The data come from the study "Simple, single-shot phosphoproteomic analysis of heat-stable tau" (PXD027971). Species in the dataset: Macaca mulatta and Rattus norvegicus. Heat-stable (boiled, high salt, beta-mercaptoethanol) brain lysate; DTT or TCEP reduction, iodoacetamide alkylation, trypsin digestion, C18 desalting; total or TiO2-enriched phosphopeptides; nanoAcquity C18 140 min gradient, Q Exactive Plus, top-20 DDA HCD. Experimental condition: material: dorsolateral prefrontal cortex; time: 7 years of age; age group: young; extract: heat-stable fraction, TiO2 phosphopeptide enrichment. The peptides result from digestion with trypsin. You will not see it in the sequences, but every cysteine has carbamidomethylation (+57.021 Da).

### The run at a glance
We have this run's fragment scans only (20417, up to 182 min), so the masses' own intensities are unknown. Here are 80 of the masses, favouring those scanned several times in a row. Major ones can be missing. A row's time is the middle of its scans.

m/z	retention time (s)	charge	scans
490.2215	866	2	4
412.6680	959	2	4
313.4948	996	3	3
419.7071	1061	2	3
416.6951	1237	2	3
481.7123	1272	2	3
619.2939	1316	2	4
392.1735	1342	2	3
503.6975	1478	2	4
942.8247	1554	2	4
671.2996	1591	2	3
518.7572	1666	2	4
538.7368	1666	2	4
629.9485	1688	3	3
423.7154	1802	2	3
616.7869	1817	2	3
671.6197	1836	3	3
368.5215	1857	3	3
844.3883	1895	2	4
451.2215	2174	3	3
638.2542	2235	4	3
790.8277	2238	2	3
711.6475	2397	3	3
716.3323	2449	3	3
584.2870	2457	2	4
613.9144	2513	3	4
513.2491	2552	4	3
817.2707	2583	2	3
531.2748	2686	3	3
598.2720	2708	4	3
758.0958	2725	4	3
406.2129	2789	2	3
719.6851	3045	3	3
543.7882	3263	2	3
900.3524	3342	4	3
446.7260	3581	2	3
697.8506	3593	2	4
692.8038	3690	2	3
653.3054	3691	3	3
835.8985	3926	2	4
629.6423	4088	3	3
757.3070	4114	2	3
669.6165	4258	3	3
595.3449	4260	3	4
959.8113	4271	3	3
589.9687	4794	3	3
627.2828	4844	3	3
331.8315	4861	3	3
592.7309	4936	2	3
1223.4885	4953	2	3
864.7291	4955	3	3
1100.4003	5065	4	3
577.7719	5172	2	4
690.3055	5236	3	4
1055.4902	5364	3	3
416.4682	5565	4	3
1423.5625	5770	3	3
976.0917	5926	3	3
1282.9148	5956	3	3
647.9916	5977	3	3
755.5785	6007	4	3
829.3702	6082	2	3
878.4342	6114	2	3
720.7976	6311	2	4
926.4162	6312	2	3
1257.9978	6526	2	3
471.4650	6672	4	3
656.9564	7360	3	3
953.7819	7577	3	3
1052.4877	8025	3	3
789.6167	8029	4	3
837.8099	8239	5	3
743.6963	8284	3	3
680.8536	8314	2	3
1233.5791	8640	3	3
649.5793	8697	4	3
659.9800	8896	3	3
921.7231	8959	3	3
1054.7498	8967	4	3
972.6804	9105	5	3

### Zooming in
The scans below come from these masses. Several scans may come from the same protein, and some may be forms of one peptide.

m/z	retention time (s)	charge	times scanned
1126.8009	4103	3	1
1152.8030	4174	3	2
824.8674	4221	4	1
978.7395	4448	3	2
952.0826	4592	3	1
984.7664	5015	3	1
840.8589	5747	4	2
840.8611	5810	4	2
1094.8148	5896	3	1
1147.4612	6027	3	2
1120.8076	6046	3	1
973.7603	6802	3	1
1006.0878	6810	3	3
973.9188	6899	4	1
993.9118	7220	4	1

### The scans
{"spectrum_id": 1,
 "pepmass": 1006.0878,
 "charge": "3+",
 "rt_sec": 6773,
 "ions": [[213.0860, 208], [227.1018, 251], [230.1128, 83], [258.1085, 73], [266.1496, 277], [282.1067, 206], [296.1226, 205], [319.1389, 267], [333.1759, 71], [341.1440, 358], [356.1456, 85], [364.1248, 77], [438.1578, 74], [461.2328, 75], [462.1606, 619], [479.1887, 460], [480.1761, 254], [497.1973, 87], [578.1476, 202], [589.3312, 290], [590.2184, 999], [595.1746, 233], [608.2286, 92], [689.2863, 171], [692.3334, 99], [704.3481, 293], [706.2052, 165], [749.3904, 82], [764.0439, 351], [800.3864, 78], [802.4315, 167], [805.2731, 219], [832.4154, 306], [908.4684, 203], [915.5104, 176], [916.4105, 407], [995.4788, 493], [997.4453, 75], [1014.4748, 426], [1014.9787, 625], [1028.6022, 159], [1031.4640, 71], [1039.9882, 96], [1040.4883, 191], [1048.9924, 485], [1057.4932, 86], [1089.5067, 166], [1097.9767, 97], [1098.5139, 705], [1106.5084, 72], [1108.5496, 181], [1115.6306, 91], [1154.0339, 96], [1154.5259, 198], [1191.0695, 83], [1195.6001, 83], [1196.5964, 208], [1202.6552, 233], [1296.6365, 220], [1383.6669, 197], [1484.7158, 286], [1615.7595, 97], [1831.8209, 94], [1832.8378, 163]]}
Proposed sequence: QSS[Phospho]PDQVS[Phospho]PVSEMTSTSLYQDKQEGK
Estimated probability: 75%
Also possible: QS[Phospho]SPDQVS[Phospho]PVSEMTSTSLYQDKQEGK (prob. 20%)
Protein: Microtubule-associated protein 1B (EGK_16567, G7MU92)
Peak labels, taking the likeliest candidate: 1098.5139 = y20-H3PO4(2+); 1014.9787 = y18(2+)+i; 995.4788 = y8; 1048.9924 = y19-H3PO4(2+); 1014.4748 = y18(2+); 916.4105 = y16(2+); 341.1440 = int(PDQ); 832.4154 = y7; 704.3481 = y6; 589.3312 = y5; 1484.7158 = y13; 595.1746 = b5; 1296.6365 = y11; 805.2731 = b7-NH3; 213.0860 = int(PD); 578.1476 = b5-NH3; 1383.6669 = y12; 1108.5496 = y9; 706.2052 = b6-NH3; 1832.8378 = y16+i; 692.3334 = y12(2+); 1097.9767 = y19(2+); 1615.7595 = y14; 1831.8209 = y16; 497.1973 = b5-H3PO4; 230.1128 = int(QE-CO); 1195.6001 = y10; 364.1248 = int(VS[Phospho]P); 461.2328 = y4; 258.1085 = int(QE); 333.1759 = y3

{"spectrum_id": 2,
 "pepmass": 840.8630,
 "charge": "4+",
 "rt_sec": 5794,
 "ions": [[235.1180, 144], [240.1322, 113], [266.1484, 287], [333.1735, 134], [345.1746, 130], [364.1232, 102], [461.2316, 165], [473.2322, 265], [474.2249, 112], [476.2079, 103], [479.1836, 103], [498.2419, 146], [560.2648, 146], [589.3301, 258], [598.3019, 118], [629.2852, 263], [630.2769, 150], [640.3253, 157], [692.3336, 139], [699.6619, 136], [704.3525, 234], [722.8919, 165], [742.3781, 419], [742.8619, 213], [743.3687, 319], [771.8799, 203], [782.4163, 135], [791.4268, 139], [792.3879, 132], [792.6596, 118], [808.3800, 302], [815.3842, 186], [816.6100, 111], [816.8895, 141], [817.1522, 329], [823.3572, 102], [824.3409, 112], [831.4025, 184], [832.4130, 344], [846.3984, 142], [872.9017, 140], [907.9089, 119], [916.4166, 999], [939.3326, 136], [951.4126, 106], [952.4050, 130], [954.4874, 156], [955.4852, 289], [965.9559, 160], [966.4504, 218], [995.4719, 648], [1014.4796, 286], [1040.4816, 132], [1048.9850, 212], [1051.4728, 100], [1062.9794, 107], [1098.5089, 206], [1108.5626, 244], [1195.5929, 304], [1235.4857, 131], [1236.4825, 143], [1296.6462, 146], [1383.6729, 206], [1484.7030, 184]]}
Proposed sequence: SEKQSS[Phospho]PDQVS[Phospho]PVSEMTSTSLYQDKQEGK
Estimated probability: 98%
Also possible: none
Protein: Microtubule-associated protein 1B (EGK_16567, G7MU92)
Peak labels: 916.4166 = y16(2+); 995.4719 = y8; 832.4130 = y7; 743.3687 = y13(2+)+i; 1195.5929 = y10; 808.3800 = y14(2+); 1014.4796 = y18(2+); 473.2322 = b4; 629.2852 = b6-H3PO4; 589.3301 = y5; 1108.5626 = y9; 704.3525 = y6; 966.4504 = y17(2+)+i; 742.8619 = y13(2+); 1048.9850 = y19-H3PO4(2+); 1098.5089 = y20-H3PO4(2+); 1383.6729 = y12; 815.3842 = y7-NH3; 1484.7030 = y13; 461.2316 = y4; 965.9559 = y17(2+); 498.2419 = y8(2+); 560.2648 = b5; 1296.6462 = y11; 1236.4825 = b11-H3PO4+i; 872.9017 = y15(2+); 692.3336 = y12(2+); 939.3326 = b8; 333.1735 = y3; 1235.4857 = b11-H3PO4; 345.1746 = b3; 907.9089 = y16-NH3(2+); 598.3019 = y10(2+); 824.3409 = b15-H3PO4(2+); 364.1232 = int(VS[Phospho]P)

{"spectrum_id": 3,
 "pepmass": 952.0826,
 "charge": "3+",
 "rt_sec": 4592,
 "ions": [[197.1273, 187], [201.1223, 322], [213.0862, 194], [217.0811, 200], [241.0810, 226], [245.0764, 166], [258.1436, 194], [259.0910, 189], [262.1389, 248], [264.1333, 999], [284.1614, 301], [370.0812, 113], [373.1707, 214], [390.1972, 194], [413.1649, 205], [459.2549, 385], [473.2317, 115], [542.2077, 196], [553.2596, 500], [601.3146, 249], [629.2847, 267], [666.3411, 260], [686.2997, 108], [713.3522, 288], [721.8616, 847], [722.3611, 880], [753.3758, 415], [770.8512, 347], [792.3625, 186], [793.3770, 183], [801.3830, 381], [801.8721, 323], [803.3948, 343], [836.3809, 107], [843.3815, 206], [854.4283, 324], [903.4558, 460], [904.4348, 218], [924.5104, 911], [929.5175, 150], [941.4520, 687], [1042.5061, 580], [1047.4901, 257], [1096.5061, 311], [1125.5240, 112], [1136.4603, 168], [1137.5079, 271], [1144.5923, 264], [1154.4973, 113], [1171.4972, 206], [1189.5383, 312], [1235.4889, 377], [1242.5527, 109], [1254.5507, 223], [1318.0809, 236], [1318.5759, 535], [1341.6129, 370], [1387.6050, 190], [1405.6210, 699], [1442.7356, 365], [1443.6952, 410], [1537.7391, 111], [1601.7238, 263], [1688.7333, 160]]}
Proposed sequence: SEKQSS[Phospho]PDQVSPVSEM[Oxidation]TSTSLYQDK
Estimated probability: 65%
Also possible: SEKQS[Phospho]SPDQVSPVSEM[Oxidation]TSTSLYQDK (prob. 30%)
Protein: Microtubule-associated protein 1B (EGK_16567, G7MU92)
Peak labels, taking the likeliest candidate: 1405.6210 = y12; 941.4520 = y8; 1042.5061 = y9; 1318.5759 = y11; 553.2596 = y4; 753.3758 = y6; 1235.4889 = b11-H2O; 1341.6129 = y12-CH4SO; 854.4283 = y7; 1189.5383 = y10; 284.1614 = int(VSP); 629.2847 = b6-H3PO4; 1601.7238 = y14; 666.3411 = y5; 262.1389 = y2; 373.1707 = y3-NH3; 217.0811 = b2; 390.1972 = y3; 1387.6050 = y12-H2O; 792.3625 = y14-H2O(2+); 473.2317 = b4; 1537.7391 = y14-CH4SO; 836.3809 = y15-NH3(2+)

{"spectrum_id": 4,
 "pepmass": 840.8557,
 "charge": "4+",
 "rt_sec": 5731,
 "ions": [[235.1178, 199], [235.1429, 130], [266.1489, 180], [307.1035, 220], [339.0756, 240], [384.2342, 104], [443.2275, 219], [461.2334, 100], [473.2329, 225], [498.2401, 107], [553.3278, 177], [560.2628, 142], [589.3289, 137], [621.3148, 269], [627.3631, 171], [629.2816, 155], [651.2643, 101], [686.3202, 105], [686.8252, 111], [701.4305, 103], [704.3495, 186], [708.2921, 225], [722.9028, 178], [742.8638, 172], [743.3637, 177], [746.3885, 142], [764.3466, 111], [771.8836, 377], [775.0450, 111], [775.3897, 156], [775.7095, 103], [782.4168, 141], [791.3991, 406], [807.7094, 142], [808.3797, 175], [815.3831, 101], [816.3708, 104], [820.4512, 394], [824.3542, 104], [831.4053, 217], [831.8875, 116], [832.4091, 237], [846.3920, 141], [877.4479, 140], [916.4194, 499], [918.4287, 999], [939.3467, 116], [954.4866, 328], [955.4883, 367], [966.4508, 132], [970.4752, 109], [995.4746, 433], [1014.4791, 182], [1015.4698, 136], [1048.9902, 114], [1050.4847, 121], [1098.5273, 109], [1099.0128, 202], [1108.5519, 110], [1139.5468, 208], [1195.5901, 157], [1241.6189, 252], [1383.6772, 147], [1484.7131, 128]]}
The same precursor as scan 2. Recurring here: that scan's y9, y10, y12, y13, y13(2+), y14(2+), y16(2+) and y18(2+).
Proposed sequence: SEKQSS[Phospho]PDQVS[Phospho]PVSEMTSTSLYQDKQEGK
Estimated probability: 85%
Also possible: none
Protein: Microtubule-associated protein 1B (EGK_16567, G7MU92)
Peak labels: 916.4194 = y16(2+); 995.4746 = y8; 832.4091 = y7; 473.2329 = b4; 443.2275 = y4-H2O; 704.3495 = y6; 1014.4791 = y18(2+); 743.3637 = y13(2+)+i; 808.3797 = y14(2+); 742.8638 = y13(2+); 1195.5901 = y10; 629.2816 = b6-H3PO4; 1383.6772 = y12; 560.2628 = b5; 589.3289 = y5; 1484.7131 = y13; 939.3467 = b8; 1048.9902 = y19-H3PO4(2+); 1108.5519 = y9; 1098.5273 = y20-H3PO4(2+); 498.2401 = y8(2+); 816.3708 = prec-H3PO4(4+); 824.3542 = b15-H3PO4(2+); 815.3831 = y7-NH3; 461.2334 = y4

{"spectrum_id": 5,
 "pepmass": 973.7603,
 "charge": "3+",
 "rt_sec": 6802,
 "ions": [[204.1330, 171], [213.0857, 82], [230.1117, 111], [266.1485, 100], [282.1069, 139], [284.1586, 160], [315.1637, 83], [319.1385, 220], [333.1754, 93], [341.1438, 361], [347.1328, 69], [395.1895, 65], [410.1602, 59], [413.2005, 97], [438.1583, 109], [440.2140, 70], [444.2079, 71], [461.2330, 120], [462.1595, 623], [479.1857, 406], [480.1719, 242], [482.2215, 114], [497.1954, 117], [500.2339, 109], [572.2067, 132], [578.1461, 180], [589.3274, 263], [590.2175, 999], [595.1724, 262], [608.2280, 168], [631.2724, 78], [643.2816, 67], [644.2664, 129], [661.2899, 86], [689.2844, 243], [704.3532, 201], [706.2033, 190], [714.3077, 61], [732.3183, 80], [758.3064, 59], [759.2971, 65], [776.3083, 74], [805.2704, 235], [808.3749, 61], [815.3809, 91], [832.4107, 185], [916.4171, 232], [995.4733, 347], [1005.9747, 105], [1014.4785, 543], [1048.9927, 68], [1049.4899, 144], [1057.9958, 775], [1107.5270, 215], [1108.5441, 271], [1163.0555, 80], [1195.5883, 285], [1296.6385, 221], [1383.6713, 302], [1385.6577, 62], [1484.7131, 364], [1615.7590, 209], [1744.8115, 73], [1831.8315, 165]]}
Compared with scan 4, the neutral mass is about 441.13 Da lighter. Recurring here: that scan's y7, y8, y10, y12, y13, y14(2+), y16(2+) and y18(2+).
Proposed sequence: [Gln->pyro-Glu]-QSS[Phospho]PDQVSPVSEMTSTSLYQDKQEGK
Estimated probability: 70%
Also possible: [Gln->pyro-Glu]-QS[Phospho]SPDQVSPVSEMTSTSLYQDKQEGK (prob. 25%)
Protein: Microtubule-associated protein 1B (EGK_16567, G7MU92)
Peak labels, taking the likeliest candidate: 1057.9958 = y19(2+); 1014.4785 = y18(2+); 1484.7131 = y13; 341.1438 = int(PDQ); 995.4733 = y8; 1383.6713 = y12; 1195.5883 = y10; 589.3274 = y5; 480.1719 = b5-H3PO4; 805.2704 = b7; 916.4171 = y16(2+); 1296.6385 = y11; 1107.5270 = y20(2+); 1615.7590 = y14; 704.3532 = y6; 706.2033 = b6; 832.4107 = y7; 578.1461 = b5; 204.1330 = y2; 608.2280 = b6-H3PO4; 1831.8315 = y16; 284.1586 = int(VSP); 1049.4899 = y19-H2O(2+)+i; 461.2330 = y4; 266.1485 = int(VSP-H2O); 413.2005 = int(PVSE); 333.1754 = y3; 815.3809 = y7-NH3; 315.1637 = y3-H2O; 213.0857 = int(PD); 444.2079 = y4-NH3; 440.2140 = int(PDQV); 1048.9927 = y19-H2O(2+); 808.3749 = y14(2+)

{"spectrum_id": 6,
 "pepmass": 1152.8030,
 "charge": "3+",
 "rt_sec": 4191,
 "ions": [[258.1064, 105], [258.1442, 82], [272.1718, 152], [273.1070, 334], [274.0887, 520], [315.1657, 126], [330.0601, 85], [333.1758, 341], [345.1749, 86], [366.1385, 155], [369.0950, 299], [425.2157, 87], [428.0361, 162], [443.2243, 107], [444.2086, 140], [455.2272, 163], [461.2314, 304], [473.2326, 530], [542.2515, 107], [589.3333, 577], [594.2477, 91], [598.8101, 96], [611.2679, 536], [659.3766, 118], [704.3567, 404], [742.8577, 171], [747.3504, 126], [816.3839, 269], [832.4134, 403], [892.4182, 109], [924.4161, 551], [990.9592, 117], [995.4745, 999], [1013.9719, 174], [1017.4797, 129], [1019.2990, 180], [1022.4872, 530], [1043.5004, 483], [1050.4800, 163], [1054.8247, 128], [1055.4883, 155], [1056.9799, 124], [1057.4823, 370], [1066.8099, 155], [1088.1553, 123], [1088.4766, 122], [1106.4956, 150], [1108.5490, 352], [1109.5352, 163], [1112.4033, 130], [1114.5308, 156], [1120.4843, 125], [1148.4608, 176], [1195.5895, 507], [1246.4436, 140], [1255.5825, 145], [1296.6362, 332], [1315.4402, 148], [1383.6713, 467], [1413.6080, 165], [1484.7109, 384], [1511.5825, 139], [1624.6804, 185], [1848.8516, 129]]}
Relative to scan 2, this peptide measures about 95.96 Da heavier. Recurring here: that scan's y7, y8, y9, y10, y11, y12, y13 and y13(2+).
Proposed sequence: SEKQS[Phospho]S[Phospho]PDQVS[Phospho]PVSEM[Oxidation]TSTSLYQDKQEGK
Estimated probability: 95%
Also possible: none
Protein: Microtubule-associated protein 1B (EGK_16567, G7MU92)
Peak labels: 995.4745 = y8; 589.3333 = y5; 924.4161 = y16(2+); 473.2326 = b4; 1022.4872 = y18(2+); 1195.5895 = y10; 1383.6713 = y12; 704.3567 = y6; 832.4134 = y7; 1484.7109 = y13; 1108.5490 = y9; 333.1758 = y3; 1296.6362 = y11; 461.2314 = y4; 816.3839 = y14(2+); 1019.2990 = b8; 1148.4608 = b10-H3PO4; 1013.9719 = y18-NH3(2+); 742.8577 = y13(2+); 455.2272 = b4-H2O; 1315.4402 = b11-H3PO4; 1246.4436 = b10; 444.2086 = y4-NH3; 1511.5825 = b13-H3PO4; 315.1657 = y3-H2O; 1056.9799 = y19-H3PO4(2+); 892.4182 = y16-CH4SO(2+); 542.2515 = b5-H3PO4; 443.2243 = y4-H2O; 258.1064 = int(QE); 345.1749 = b3; 258.1442 = int(EK)

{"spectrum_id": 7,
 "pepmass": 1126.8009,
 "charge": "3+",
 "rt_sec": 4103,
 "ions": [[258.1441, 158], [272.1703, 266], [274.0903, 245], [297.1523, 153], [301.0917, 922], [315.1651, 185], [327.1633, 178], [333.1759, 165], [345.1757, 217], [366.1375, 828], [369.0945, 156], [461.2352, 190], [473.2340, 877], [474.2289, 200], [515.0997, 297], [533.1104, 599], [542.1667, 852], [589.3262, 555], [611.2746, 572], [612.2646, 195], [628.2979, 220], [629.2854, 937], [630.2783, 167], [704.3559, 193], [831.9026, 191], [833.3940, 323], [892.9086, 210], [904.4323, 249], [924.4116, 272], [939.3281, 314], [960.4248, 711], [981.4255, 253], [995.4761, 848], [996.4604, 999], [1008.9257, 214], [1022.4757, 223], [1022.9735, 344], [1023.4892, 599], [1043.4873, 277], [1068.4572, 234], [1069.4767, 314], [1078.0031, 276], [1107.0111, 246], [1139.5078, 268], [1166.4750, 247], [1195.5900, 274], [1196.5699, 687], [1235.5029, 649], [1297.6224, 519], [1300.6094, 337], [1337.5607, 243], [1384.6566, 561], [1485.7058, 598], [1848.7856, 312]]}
Proposed sequence: SEKQS[Phospho]SPDQVS[Phospho]PVSEM[Oxidation]TSTSLYQ[Deamidated]DKQEGK as its M+1 isotope
Estimated probability: 90%
Also possible: none
Protein: Microtubule-associated protein 1B (EGK_16567, G7MU92)
Peak labels: 996.4604 = y8; 629.2854 = b6-H3PO4; 473.2340 = b4; 1196.5699 = y10; 1235.5029 = b11-H3PO4; 1485.7058 = y13; 1384.6566 = y12; 589.3262 = y5; 1297.6224 = y11; 1022.9735 = y18(2+); 833.3940 = y7; 939.3281 = b8; 1848.7856 = y16; 1166.4750 = b10; 1107.0111 = y20-H3PO4(2+); 345.1757 = b3; 704.3559 = y6; 461.2352 = y4; 315.1651 = y3-H2O; 327.1633 = b3-H2O; 333.1759 = y3; 258.1441 = int(EK)

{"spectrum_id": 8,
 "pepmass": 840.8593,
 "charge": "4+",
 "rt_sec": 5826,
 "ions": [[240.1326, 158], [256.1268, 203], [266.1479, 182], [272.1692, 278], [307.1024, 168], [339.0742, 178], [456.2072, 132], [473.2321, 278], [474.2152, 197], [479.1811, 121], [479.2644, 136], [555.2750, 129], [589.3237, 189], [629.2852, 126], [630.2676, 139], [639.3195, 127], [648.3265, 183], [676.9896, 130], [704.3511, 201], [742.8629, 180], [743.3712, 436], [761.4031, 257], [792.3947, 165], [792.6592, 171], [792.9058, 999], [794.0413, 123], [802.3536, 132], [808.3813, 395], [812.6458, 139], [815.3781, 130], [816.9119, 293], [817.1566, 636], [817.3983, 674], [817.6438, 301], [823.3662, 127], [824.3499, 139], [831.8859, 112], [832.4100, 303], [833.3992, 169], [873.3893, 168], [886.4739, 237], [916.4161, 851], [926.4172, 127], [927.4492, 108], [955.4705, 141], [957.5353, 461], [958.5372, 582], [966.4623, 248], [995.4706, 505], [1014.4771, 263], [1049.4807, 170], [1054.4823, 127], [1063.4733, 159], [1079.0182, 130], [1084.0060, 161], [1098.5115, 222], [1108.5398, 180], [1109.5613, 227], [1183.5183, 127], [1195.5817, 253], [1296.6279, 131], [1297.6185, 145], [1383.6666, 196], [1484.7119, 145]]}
Same precursor as scan 4, but 2 min later. Shared peaks include that scan's y8, y10, y12, y13, y13(2+), y14(2+), y16(2+) and y18(2+).
Proposed sequence: SEKQSS[Phospho]PDQVS[Phospho]PVSEMTSTSLYQDKQEGK
Estimated probability: 75%
Also possible: SEKQS[Phospho]SPDQVS[Phospho]PVSEMTSTSLYQDKQEGK (prob. 25%)
Protein: Microtubule-associated protein 1B (EGK_16567, G7MU92)
Peak labels, taking the likeliest candidate: 916.4161 = y16(2+); 995.4706 = y8; 808.3813 = y14(2+); 832.4100 = y7; 473.2321 = b4; 1014.4771 = y18(2+); 1195.5817 = y10; 1098.5115 = y20-H3PO4(2+); 704.3511 = y6; 1383.6666 = y12; 589.3237 = y5; 742.8629 = y13(2+); 1484.7119 = y13; 824.3499 = b15-H3PO4(2+); 456.2072 = b4-NH3; 1296.6279 = y11; 815.3781 = y7-NH3; 629.2852 = b6-H3PO4

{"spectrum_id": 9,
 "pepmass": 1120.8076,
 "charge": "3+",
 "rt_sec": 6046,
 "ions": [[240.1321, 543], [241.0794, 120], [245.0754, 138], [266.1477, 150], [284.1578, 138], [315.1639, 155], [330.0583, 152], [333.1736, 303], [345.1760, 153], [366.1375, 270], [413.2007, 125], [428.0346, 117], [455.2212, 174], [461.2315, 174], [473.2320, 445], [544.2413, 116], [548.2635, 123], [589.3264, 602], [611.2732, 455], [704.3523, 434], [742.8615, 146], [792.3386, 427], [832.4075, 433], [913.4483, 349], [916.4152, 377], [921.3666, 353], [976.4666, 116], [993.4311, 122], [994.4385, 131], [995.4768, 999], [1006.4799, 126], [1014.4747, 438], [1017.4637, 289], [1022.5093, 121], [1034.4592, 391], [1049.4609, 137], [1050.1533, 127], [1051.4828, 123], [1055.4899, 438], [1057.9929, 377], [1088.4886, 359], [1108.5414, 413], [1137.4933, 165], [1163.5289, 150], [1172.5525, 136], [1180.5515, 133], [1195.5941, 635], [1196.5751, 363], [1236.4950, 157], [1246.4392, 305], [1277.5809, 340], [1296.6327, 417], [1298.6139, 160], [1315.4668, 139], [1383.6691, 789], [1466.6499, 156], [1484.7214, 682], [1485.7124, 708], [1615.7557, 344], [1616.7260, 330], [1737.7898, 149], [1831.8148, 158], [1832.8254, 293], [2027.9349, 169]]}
Same neutral mass as scan 4, at another charge, but 5 min later. A modification may sit on another residue here, which would move the fragments between the two sites. The peaks in common include scan 4's y8, y9, y10, y12, y13, y13(2+), y16(2+) and y18(2+).
Proposed sequence: SEKQS[Phospho]S[Phospho]PDQVSPVSEMTSTSLYQDKQEGK
Estimated probability: 98%
Also possible: none
Protein: Microtubule-associated protein 1B (EGK_16567, G7MU92)
Peak labels: 995.4768 = y8; 1383.6691 = y12; 1485.7124 = y13+i; 1484.7214 = y13; 1195.5941 = y10; 589.3264 = y5; 473.2320 = b4; 1014.4747 = y18(2+); 704.3523 = y6; 832.4075 = y7; 1296.6327 = y11; 1108.5414 = y9; 916.4152 = y16(2+); 1057.9929 = y19(2+); 1615.7557 = y14; 1277.5809 = y23(2+); 1246.4392 = b10; 333.1736 = y3; 1832.8254 = y16+i; 455.2212 = b4-H2O; 461.2315 = y4; 2027.9349 = y18; 1831.8148 = y16; 315.1639 = y3-H2O; 345.1760 = b3; 266.1477 = int(VSP-H2O); 742.8615 = y13(2+); 1315.4668 = b11-H2O; 284.1578 = int(VSP); 1049.4609 = y19-NH3(2+); 413.2007 = int(PVSE); 544.2413 = int(PVSEM)

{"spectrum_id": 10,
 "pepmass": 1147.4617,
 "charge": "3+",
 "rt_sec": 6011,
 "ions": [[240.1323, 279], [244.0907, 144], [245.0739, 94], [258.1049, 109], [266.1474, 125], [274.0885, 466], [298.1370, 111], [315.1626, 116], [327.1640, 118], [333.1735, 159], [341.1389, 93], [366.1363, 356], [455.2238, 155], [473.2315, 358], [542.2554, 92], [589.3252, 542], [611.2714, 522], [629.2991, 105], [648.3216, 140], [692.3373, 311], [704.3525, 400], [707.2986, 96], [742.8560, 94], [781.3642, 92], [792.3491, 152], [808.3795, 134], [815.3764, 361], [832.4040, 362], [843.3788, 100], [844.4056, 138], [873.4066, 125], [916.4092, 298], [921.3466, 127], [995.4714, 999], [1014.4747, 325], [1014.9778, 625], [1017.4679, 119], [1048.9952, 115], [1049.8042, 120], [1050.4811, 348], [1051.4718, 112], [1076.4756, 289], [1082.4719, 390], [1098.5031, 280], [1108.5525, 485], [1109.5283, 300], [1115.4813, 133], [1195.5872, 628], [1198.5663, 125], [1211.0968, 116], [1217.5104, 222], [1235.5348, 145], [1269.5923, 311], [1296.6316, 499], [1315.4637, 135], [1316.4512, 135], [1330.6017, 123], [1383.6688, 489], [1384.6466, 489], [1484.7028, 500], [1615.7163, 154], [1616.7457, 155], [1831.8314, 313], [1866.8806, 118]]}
Against scan 2, the neutral mass is about 79.94 Da heavier. Shared peaks include scan 2's y11, y12, y12(2+), y13, y13(2+), y14(2+), y16(2+) and y18(2+).
Proposed sequence: SEKQS[Phospho]S[Phospho]PDQVS[Phospho]PVSEMTSTSLYQDKQEGK
Estimated probability: 75%
Also possible: S[Phospho]EKQSS[Phospho]PDQVS[Phospho]PVSEMTSTSLYQDKQEGK (prob. 5%)
Protein: Microtubule-associated protein 1B (EGK_16567, G7MU92), if the peptide is right
Peak labels, taking the likeliest candidate: 995.4714 = y8; 1195.5872 = y10; 1014.9778 = y18(2+)+i; 589.3252 = y5; 1484.7028 = y13; 1296.6316 = y11; 1383.6688 = y12; 1108.5525 = y9; 704.3525 = y6; 832.4040 = y7; 815.3764 = y7-NH3; 473.2315 = b4; 1014.4747 = y18(2+); 1831.8314 = y16; 692.3373 = y12(2+); 916.4092 = y16(2+); 333.1735 = y3; 455.2238 = b4-H2O; 244.0907 = int(DQ); 808.3795 = y14(2+); 327.1640 = b3-H2O; 315.1626 = y3-H2O; 1048.9952 = y19-H3PO4(2+); 258.1049 = int(QE); 742.8560 = y13(2+); 542.2554 = b5-H3PO4

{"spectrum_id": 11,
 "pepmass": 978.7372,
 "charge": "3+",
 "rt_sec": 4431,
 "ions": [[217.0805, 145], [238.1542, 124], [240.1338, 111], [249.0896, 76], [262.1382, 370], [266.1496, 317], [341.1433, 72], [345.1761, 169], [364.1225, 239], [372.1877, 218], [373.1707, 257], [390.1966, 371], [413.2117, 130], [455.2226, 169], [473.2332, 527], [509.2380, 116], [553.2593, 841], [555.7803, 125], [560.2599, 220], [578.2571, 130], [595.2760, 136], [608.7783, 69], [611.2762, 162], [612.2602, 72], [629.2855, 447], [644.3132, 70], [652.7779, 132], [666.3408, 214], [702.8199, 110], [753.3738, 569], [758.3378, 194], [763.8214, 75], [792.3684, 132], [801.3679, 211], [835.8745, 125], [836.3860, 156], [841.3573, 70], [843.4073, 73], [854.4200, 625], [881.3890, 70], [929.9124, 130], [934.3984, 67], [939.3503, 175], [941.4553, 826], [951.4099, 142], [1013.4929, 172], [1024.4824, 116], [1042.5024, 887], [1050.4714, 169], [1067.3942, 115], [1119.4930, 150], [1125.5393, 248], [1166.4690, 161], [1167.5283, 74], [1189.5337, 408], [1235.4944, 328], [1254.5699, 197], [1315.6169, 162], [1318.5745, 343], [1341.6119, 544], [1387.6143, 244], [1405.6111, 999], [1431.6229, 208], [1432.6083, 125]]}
Compared with scan 4, the neutral mass is about 426.20 Da lighter. Shared peaks include that scan's b4, b5 and b8. Moved by the same mass, divided by the ion's charge: that scan's y14(2+) to 595.2760 (y10(2+) here), y18(2+) to 801.3679 (y14(2+) here).
Proposed sequence: SEKQSS[Phospho]PDQVS[Phospho]PVSEM[Oxidation]TSTSLYQDK
Estimated probability: 95%
Also possible: none
Protein: Microtubule-associated protein 1B (EGK_16567, G7MU92)
Peak labels: 1405.6111 = y12; 1042.5024 = y9; 553.2593 = y4; 941.4553 = y8; 854.4200 = y7; 753.3738 = y6; 1341.6119 = y12-CH4SO; 473.2332 = b4; 629.2855 = b6-H3PO4; 1189.5337 = y10; 390.1966 = y3; 262.1382 = y2; 1318.5745 = y11; 1235.4944 = b11-H3PO4; 373.1707 = y3-NH3; 1125.5393 = y10-CH4SO; 1387.6143 = y12-H2O; 364.1225 = int(VS[Phospho]P); 560.2599 = b5; 372.1877 = y3-H2O; 666.3408 = y5; 801.3679 = y14(2+); 1431.6229 = b13-H3PO4; 939.3503 = b8; 345.1761 = b3; 455.2226 = b4-H2O; 1166.4690 = b10; 217.0805 = b2; 595.2760 = y10(2+); 792.3684 = y14-H2O(2+); 835.8745 = y15-H3PO4(2+); 1024.4824 = y9-H2O; 1067.3942 = b9; 249.0896 = int(M[Oxidation]T); 341.1433 = int(PDQ); 841.3573 = b8-H3PO4; 934.3984 = y16(2+)

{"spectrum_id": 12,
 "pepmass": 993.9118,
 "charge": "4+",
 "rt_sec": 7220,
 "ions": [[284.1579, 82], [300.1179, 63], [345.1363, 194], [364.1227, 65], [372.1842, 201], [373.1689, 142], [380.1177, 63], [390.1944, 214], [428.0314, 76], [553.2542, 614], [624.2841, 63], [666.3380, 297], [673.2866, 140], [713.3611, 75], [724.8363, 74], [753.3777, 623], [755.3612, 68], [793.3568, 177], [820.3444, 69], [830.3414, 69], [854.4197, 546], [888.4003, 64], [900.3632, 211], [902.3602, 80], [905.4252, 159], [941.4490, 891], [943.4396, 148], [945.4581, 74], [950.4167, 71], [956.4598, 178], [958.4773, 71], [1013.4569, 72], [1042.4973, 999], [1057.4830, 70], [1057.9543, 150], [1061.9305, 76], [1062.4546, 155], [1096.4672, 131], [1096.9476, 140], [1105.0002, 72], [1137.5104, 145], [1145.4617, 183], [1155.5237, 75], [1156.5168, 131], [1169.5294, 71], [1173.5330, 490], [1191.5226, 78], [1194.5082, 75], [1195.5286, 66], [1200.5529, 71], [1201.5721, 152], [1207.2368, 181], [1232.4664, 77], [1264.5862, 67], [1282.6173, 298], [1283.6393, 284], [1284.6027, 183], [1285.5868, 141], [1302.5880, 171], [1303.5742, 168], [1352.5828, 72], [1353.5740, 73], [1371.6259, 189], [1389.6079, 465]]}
Proposed sequence: GAESPFEEKSEKQS[Phospho]S[Phospho]PDQVS[Phospho]PVSEMTSTSLYQDK
Estimated probability: 45%
Also possible: GAESPFEEKS[Phospho]EKQSS[Phospho]PDQVS[Phospho]PVSEMTSTSLYQDK (prob. 15%); GAES[Phospho]PFEEKSEKQSS[Phospho]PDQVS[Phospho]PVSEMTSTSLYQDK (prob. 10%)
Protein: Microtubule-associated protein 1B (EGK_16567, G7MU92), if the peptide is right
Peak labels, taking the likeliest candidate: 1042.4973 = y9; 941.4490 = y8; 753.3777 = y6; 553.2542 = y4; 854.4197 = y7; 1173.5330 = y10; 1389.6079 = y12; 666.3380 = y5; 390.1944 = y3; 372.1842 = y3-H2O; 345.1363 = b4; 793.3568 = y14(2+); 1302.5880 = y11; 1062.4546 = b10; 373.1689 = y3-NH3; 1096.4672 = y19(2+); 1156.5168 = y10-NH3; 284.1579 = int(PVS); 1191.5226 = b11; 1061.9305 = b19-H3PO4(2+); 1155.5237 = y10-H2O; 364.1227 = int(VS[Phospho]P)

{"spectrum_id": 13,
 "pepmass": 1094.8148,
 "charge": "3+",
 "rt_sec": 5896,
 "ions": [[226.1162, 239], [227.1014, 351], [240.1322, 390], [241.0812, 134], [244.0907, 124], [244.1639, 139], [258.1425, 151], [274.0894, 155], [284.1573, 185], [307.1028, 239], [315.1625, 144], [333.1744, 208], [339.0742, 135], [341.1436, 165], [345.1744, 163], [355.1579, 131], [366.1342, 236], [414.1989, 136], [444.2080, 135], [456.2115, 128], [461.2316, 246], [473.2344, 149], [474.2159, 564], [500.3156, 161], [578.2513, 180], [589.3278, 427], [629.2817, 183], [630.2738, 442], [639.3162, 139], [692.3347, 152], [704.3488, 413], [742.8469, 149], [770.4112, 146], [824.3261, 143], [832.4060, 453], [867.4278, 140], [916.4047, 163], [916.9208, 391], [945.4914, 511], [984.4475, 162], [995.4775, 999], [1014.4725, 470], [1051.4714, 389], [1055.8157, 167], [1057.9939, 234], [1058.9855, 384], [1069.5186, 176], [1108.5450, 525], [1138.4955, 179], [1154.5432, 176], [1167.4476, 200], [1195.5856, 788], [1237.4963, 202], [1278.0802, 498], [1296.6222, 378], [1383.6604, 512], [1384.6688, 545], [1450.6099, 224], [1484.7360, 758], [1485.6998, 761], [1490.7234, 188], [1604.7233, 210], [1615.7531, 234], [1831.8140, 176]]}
Proposed sequence: SEKQS[Phospho]SPDQ[Deamidated]VSPVSEMTSTSLYQDKQEGK as its M+1 isotope
Estimated probability: 75%
Also possible: SEKQ[Deamidated]S[Phospho]SPDQVSPVSEMTSTSLYQDKQEGK as its M+1 isotope (prob. 10%)
Protein: Microtubule-associated protein 1B (EGK_16567, G7MU92)
Peak labels, taking the likeliest candidate: 995.4775 = y8; 1195.5856 = y10; 1484.7360 = y13; 1384.6688 = y12+i; 1108.5450 = y9; 1383.6604 = y12; 1278.0802 = y23(2+); 1014.4725 = y18(2+); 832.4060 = y7; 589.3278 = y5; 704.3488 = y6; 240.1322 = int(EK-H2O); 1296.6222 = y11; 461.2316 = y4; 1057.9939 = y19(2+); 1615.7531 = y14; 1450.6099 = b13; 333.1744 = y3; 1167.4476 = b10; 284.1573 = int(VSP); 629.2817 = b6-H3PO4; 1831.8140 = y16; 345.1744 = b3; 916.4047 = y16(2+); 692.3347 = y12(2+); 258.1425 = int(EK); 473.2344 = b4; 742.8469 = y13(2+); 315.1625 = y3-H2O; 824.3261 = b7; 444.2080 = y4-NH3; 456.2115 = b4-NH3; 244.0907 = int(QD)

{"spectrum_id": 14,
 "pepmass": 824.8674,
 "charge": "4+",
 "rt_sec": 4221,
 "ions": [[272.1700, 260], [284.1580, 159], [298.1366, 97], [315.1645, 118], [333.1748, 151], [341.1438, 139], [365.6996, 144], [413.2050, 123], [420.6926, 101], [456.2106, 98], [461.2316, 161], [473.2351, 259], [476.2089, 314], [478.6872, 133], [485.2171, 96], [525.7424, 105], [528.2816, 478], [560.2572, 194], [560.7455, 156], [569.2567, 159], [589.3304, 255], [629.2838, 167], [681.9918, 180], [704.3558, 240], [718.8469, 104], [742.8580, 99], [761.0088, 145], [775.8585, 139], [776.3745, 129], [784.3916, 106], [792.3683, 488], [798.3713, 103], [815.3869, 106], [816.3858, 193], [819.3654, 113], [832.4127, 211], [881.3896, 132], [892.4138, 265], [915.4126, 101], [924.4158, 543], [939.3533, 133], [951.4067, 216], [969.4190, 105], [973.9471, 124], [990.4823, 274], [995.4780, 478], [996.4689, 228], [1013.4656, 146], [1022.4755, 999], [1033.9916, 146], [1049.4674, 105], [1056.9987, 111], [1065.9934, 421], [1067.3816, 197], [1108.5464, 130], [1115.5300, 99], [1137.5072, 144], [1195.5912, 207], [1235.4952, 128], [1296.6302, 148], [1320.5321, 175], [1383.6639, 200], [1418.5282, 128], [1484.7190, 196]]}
Against scan 6, the neutral mass is about 159.95 Da lighter. Recurring here: scan 6's y10, y11, y12, y13, y13(2+), y14(2+), y16(2+) and y18(2+).
Proposed sequence: SEKQSS[Phospho]PDQVSPVSEM[Oxidation]TSTSLYQDKQEGK
Estimated probability: 90%
Also possible: SEKQS[Phospho]SPDQVSPVSEM[Oxidation]TSTSLYQDKQEGK (prob. 5%)
Protein: Microtubule-associated protein 1B (EGK_16567, G7MU92)
Peak labels, taking the likeliest candidate: 1022.4755 = y18(2+); 924.4158 = y16(2+); 995.4780 = y8; 1065.9934 = y19(2+); 990.4823 = y18-CH4SO(2+); 892.4138 = y16-CH4SO(2+); 473.2351 = b4; 589.3304 = y5; 704.3558 = y6; 832.4127 = y7; 1195.5912 = y10; 1383.6639 = y12; 1484.7190 = y13; 560.2572 = b5; 816.3858 = y14(2+); 681.9918 = y18(3+); 629.2838 = b6-H3PO4; 461.2316 = y4; 284.1580 = int(VSP); 333.1748 = y3; 1296.6302 = y11; 1033.9916 = y19-CH4SO(2+); 1013.4656 = y18-H2O(2+); 341.1438 = int(PDQ); 939.3533 = b8; 1108.5464 = y9; 1235.4952 = b11-H2O; 973.9471 = y17(2+); 413.2050 = int(PVSE); 315.1645 = y3-H2O; 1056.9987 = y19-H2O(2+); 815.3869 = y7-NH3; 969.4190 = b9-H3PO4; 915.4126 = y16-H2O(2+); 742.8580 = y13(2+); 1115.5300 = y20(2+); 456.2106 = b4-NH3; 485.2171 = b9-H3PO4(2+)

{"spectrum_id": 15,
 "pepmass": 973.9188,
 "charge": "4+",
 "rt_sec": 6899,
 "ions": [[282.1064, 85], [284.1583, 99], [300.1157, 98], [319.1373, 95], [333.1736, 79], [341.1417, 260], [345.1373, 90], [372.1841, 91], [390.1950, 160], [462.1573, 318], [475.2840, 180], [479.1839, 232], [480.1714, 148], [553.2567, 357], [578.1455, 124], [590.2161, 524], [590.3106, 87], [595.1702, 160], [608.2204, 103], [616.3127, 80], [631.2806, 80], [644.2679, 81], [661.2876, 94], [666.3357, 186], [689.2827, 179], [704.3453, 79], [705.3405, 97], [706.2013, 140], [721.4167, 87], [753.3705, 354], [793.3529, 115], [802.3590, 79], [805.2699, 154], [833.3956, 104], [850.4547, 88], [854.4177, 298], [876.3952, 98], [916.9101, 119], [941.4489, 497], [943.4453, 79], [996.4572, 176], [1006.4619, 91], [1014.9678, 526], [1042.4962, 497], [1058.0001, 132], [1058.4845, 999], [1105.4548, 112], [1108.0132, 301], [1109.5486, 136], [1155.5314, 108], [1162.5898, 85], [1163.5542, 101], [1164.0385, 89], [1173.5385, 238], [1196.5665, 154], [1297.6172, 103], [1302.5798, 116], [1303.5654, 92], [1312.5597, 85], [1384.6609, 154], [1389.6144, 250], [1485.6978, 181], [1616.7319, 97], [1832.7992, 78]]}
Proposed sequence: GAESPFEEKSEKQSS[Phospho]PDQVS[Phospho]PVSEMTSTSLYQDK
Estimated probability: 45%
Also possible: GAESPFEEKS[Phospho]EKQSSPDQVS[Phospho]PVSEMTSTSLYQDK (prob. 15%); GAESPFEEKSEKQS[Phospho]SPDQVS[Phospho]PVSEMTSTSLYQDK (prob. 10%); GAES[Phospho]PFEEKSEKQSSPDQVS[Phospho]PVSEMTSTSLYQDK (prob. 5%)
Protein: Microtubule-associated protein 1B (EGK_16567, G7MU92), if the peptide is right
Peak labels, taking the likeliest candidate: 1042.4962 = y9; 941.4489 = y8; 553.2567 = y4; 753.3705 = y6; 854.4177 = y7; 341.1417 = int(PDQ); 1389.6144 = y12; 1173.5385 = y10; 666.3357 = y5; 390.1950 = y3; 1302.5798 = y11; 1105.4548 = b20-H3PO4(2+); 1155.5314 = y10-H2O; 284.1583 = int(PVS); 372.1841 = y3-H2O; 345.1373 = b4; 802.3590 = b15-H3PO4(2+)

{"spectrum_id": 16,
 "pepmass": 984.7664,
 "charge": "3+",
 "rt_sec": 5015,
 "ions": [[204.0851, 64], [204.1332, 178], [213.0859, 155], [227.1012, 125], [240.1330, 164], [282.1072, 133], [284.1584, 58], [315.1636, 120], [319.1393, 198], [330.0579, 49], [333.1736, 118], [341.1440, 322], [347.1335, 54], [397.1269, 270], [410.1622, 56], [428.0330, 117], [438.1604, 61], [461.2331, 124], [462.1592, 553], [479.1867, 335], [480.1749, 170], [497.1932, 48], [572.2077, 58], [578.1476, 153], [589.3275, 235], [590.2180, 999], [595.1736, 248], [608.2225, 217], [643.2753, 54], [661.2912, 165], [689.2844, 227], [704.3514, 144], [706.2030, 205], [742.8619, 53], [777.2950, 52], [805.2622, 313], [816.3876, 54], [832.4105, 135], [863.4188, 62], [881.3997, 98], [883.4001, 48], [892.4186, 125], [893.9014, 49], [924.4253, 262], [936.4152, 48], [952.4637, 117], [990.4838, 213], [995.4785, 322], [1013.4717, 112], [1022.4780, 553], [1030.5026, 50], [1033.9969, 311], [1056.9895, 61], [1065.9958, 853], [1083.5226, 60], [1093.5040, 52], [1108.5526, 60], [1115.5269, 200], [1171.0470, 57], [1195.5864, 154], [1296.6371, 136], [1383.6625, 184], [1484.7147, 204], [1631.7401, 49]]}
Compared with scan 14, the neutral mass is about 344.16 Da lighter. The peaks in common include that scan's y12, y13, y13(2+), y14(2+), y16(2+), y18(2+), y19(2+) and y20(2+).
Proposed sequence: QSS[Phospho]PDQVSPVSEM[Oxidation]TSTSLYQDKQEGK
Estimated probability: 75%
Also possible: QS[Phospho]SPDQVSPVSEM[Oxidation]TSTSLYQDKQEGK (prob. 25%)
Protein: Microtubule-associated protein 1B (EGK_16567, G7MU92)
Peak labels, taking the likeliest candidate: 1065.9958 = y19(2+); 1022.4780 = y18(2+); 341.1440 = int(PDQ); 995.4785 = y8; 805.2622 = b7-NH3; 1033.9969 = y19-CH4SO(2+); 924.4253 = y16(2+); 595.1736 = b5; 589.3275 = y5; 706.2030 = b6-NH3; 1484.7147 = y13; 1115.5269 = y20(2+); 1383.6625 = y12; 204.1332 = y2; 213.0859 = int(PD); 1195.5864 = y10; 578.1476 = b5-NH3; 704.3514 = y6; 1296.6371 = y11; 832.4105 = y7; 892.4186 = y16-CH4SO(2+); 461.2331 = y4; 315.1636 = y3-H2O; 333.1736 = y3; 1013.4717 = y18-H2O(2+); 1056.9895 = y19-H2O(2+); 1083.5226 = y20-CH4SO(2+); 1108.5526 = y9; 284.1584 = int(VSP); 1171.0470 = y21-NH3(2+); 816.3876 = y14(2+); 742.8619 = y13(2+); 1631.7401 = y14; 497.1932 = b5-H3PO4

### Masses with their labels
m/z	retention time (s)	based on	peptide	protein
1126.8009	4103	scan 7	SEKQS[Phospho]SPDQVS[Phospho]PVSEM[Oxidation]TSTSLYQ[Deamidated]DKQEGK as its M+1 isotope	Microtubule-associated protein 1B (G7MU92)
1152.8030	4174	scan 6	SEKQS[Phospho]S[Phospho]PDQVS[Phospho]PVSEM[Oxidation]TSTSLYQDKQEGK	Microtubule-associated protein 1B (G7MU92)
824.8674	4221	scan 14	SEKQSS[Phospho]PDQVSPVSEM[Oxidation]TSTSLYQDKQEGK (site uncertain)	Microtubule-associated protein 1B (G7MU92)
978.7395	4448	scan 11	SEKQSS[Phospho]PDQVS[Phospho]PVSEM[Oxidation]TSTSLYQDK	Microtubule-associated protein 1B (G7MU92)
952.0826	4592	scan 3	SEKQSS[Phospho]PDQVSPVSEM[Oxidation]TSTSLYQDK (site uncertain)	Microtubule-associated protein 1B (G7MU92)
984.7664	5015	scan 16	QSS[Phospho]PDQVSPVSEM[Oxidation]TSTSLYQDKQEGK (site uncertain)	Microtubule-associated protein 1B (G7MU92)
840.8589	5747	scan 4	SEKQSS[Phospho]PDQVS[Phospho]PVSEMTSTSLYQDKQEGK	Microtubule-associated protein 1B (G7MU92)
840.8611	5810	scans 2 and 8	SEKQSS[Phospho]PDQVS[Phospho]PVSEMTSTSLYQDKQEGK	Microtubule-associated protein 1B (G7MU92)
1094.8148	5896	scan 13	SEKQS[Phospho]SPDQ[Deamidated]VSPVSEMTSTSLYQDKQEGK as its M+1 isotope (uncertain)	Microtubule-associated protein 1B (G7MU92)
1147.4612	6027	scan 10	SEKQS[Phospho]S[Phospho]PDQVS[Phospho]PVSEMTSTSLYQDKQEGK (uncertain)	Microtubule-associated protein 1B (G7MU92), if the peptide is right
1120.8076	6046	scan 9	SEKQS[Phospho]S[Phospho]PDQVSPVSEMTSTSLYQDKQEGK	Microtubule-associated protein 1B (G7MU92)
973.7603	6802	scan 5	[Gln->pyro-Glu]-QSS[Phospho]PDQVSPVSEMTSTSLYQDKQEGK (site uncertain)	Microtubule-associated protein 1B (G7MU92)
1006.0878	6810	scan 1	QSS[Phospho]PDQVS[Phospho]PVSEMTSTSLYQDKQEGK (site uncertain)	Microtubule-associated protein 1B (G7MU92)
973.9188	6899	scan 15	GAESPFEEKSEKQSS[Phospho]PDQVS[Phospho]PVSEMTSTSLYQDK (only a guess)	Microtubule-associated protein 1B (G7MU92), if the peptide is right
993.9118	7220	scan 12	GAESPFEEKSEKQS[Phospho]S[Phospho]PDQVS[Phospho]PVSEMTSTSLYQDK (only a guess)	Microtubule-associated protein 1B (G7MU92), if the peptide is right

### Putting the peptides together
- Scans 1, 2, 3, 4, 5, 6, 7, 8, 9, 11, 13, 14 and 16: 3 peptides of Microtubule-associated protein 1B (EGK_16567, G7MU92). These scans cover residues 1433-1461 of its 2468 residues. Scans 10, 12 and 15 may belong here too.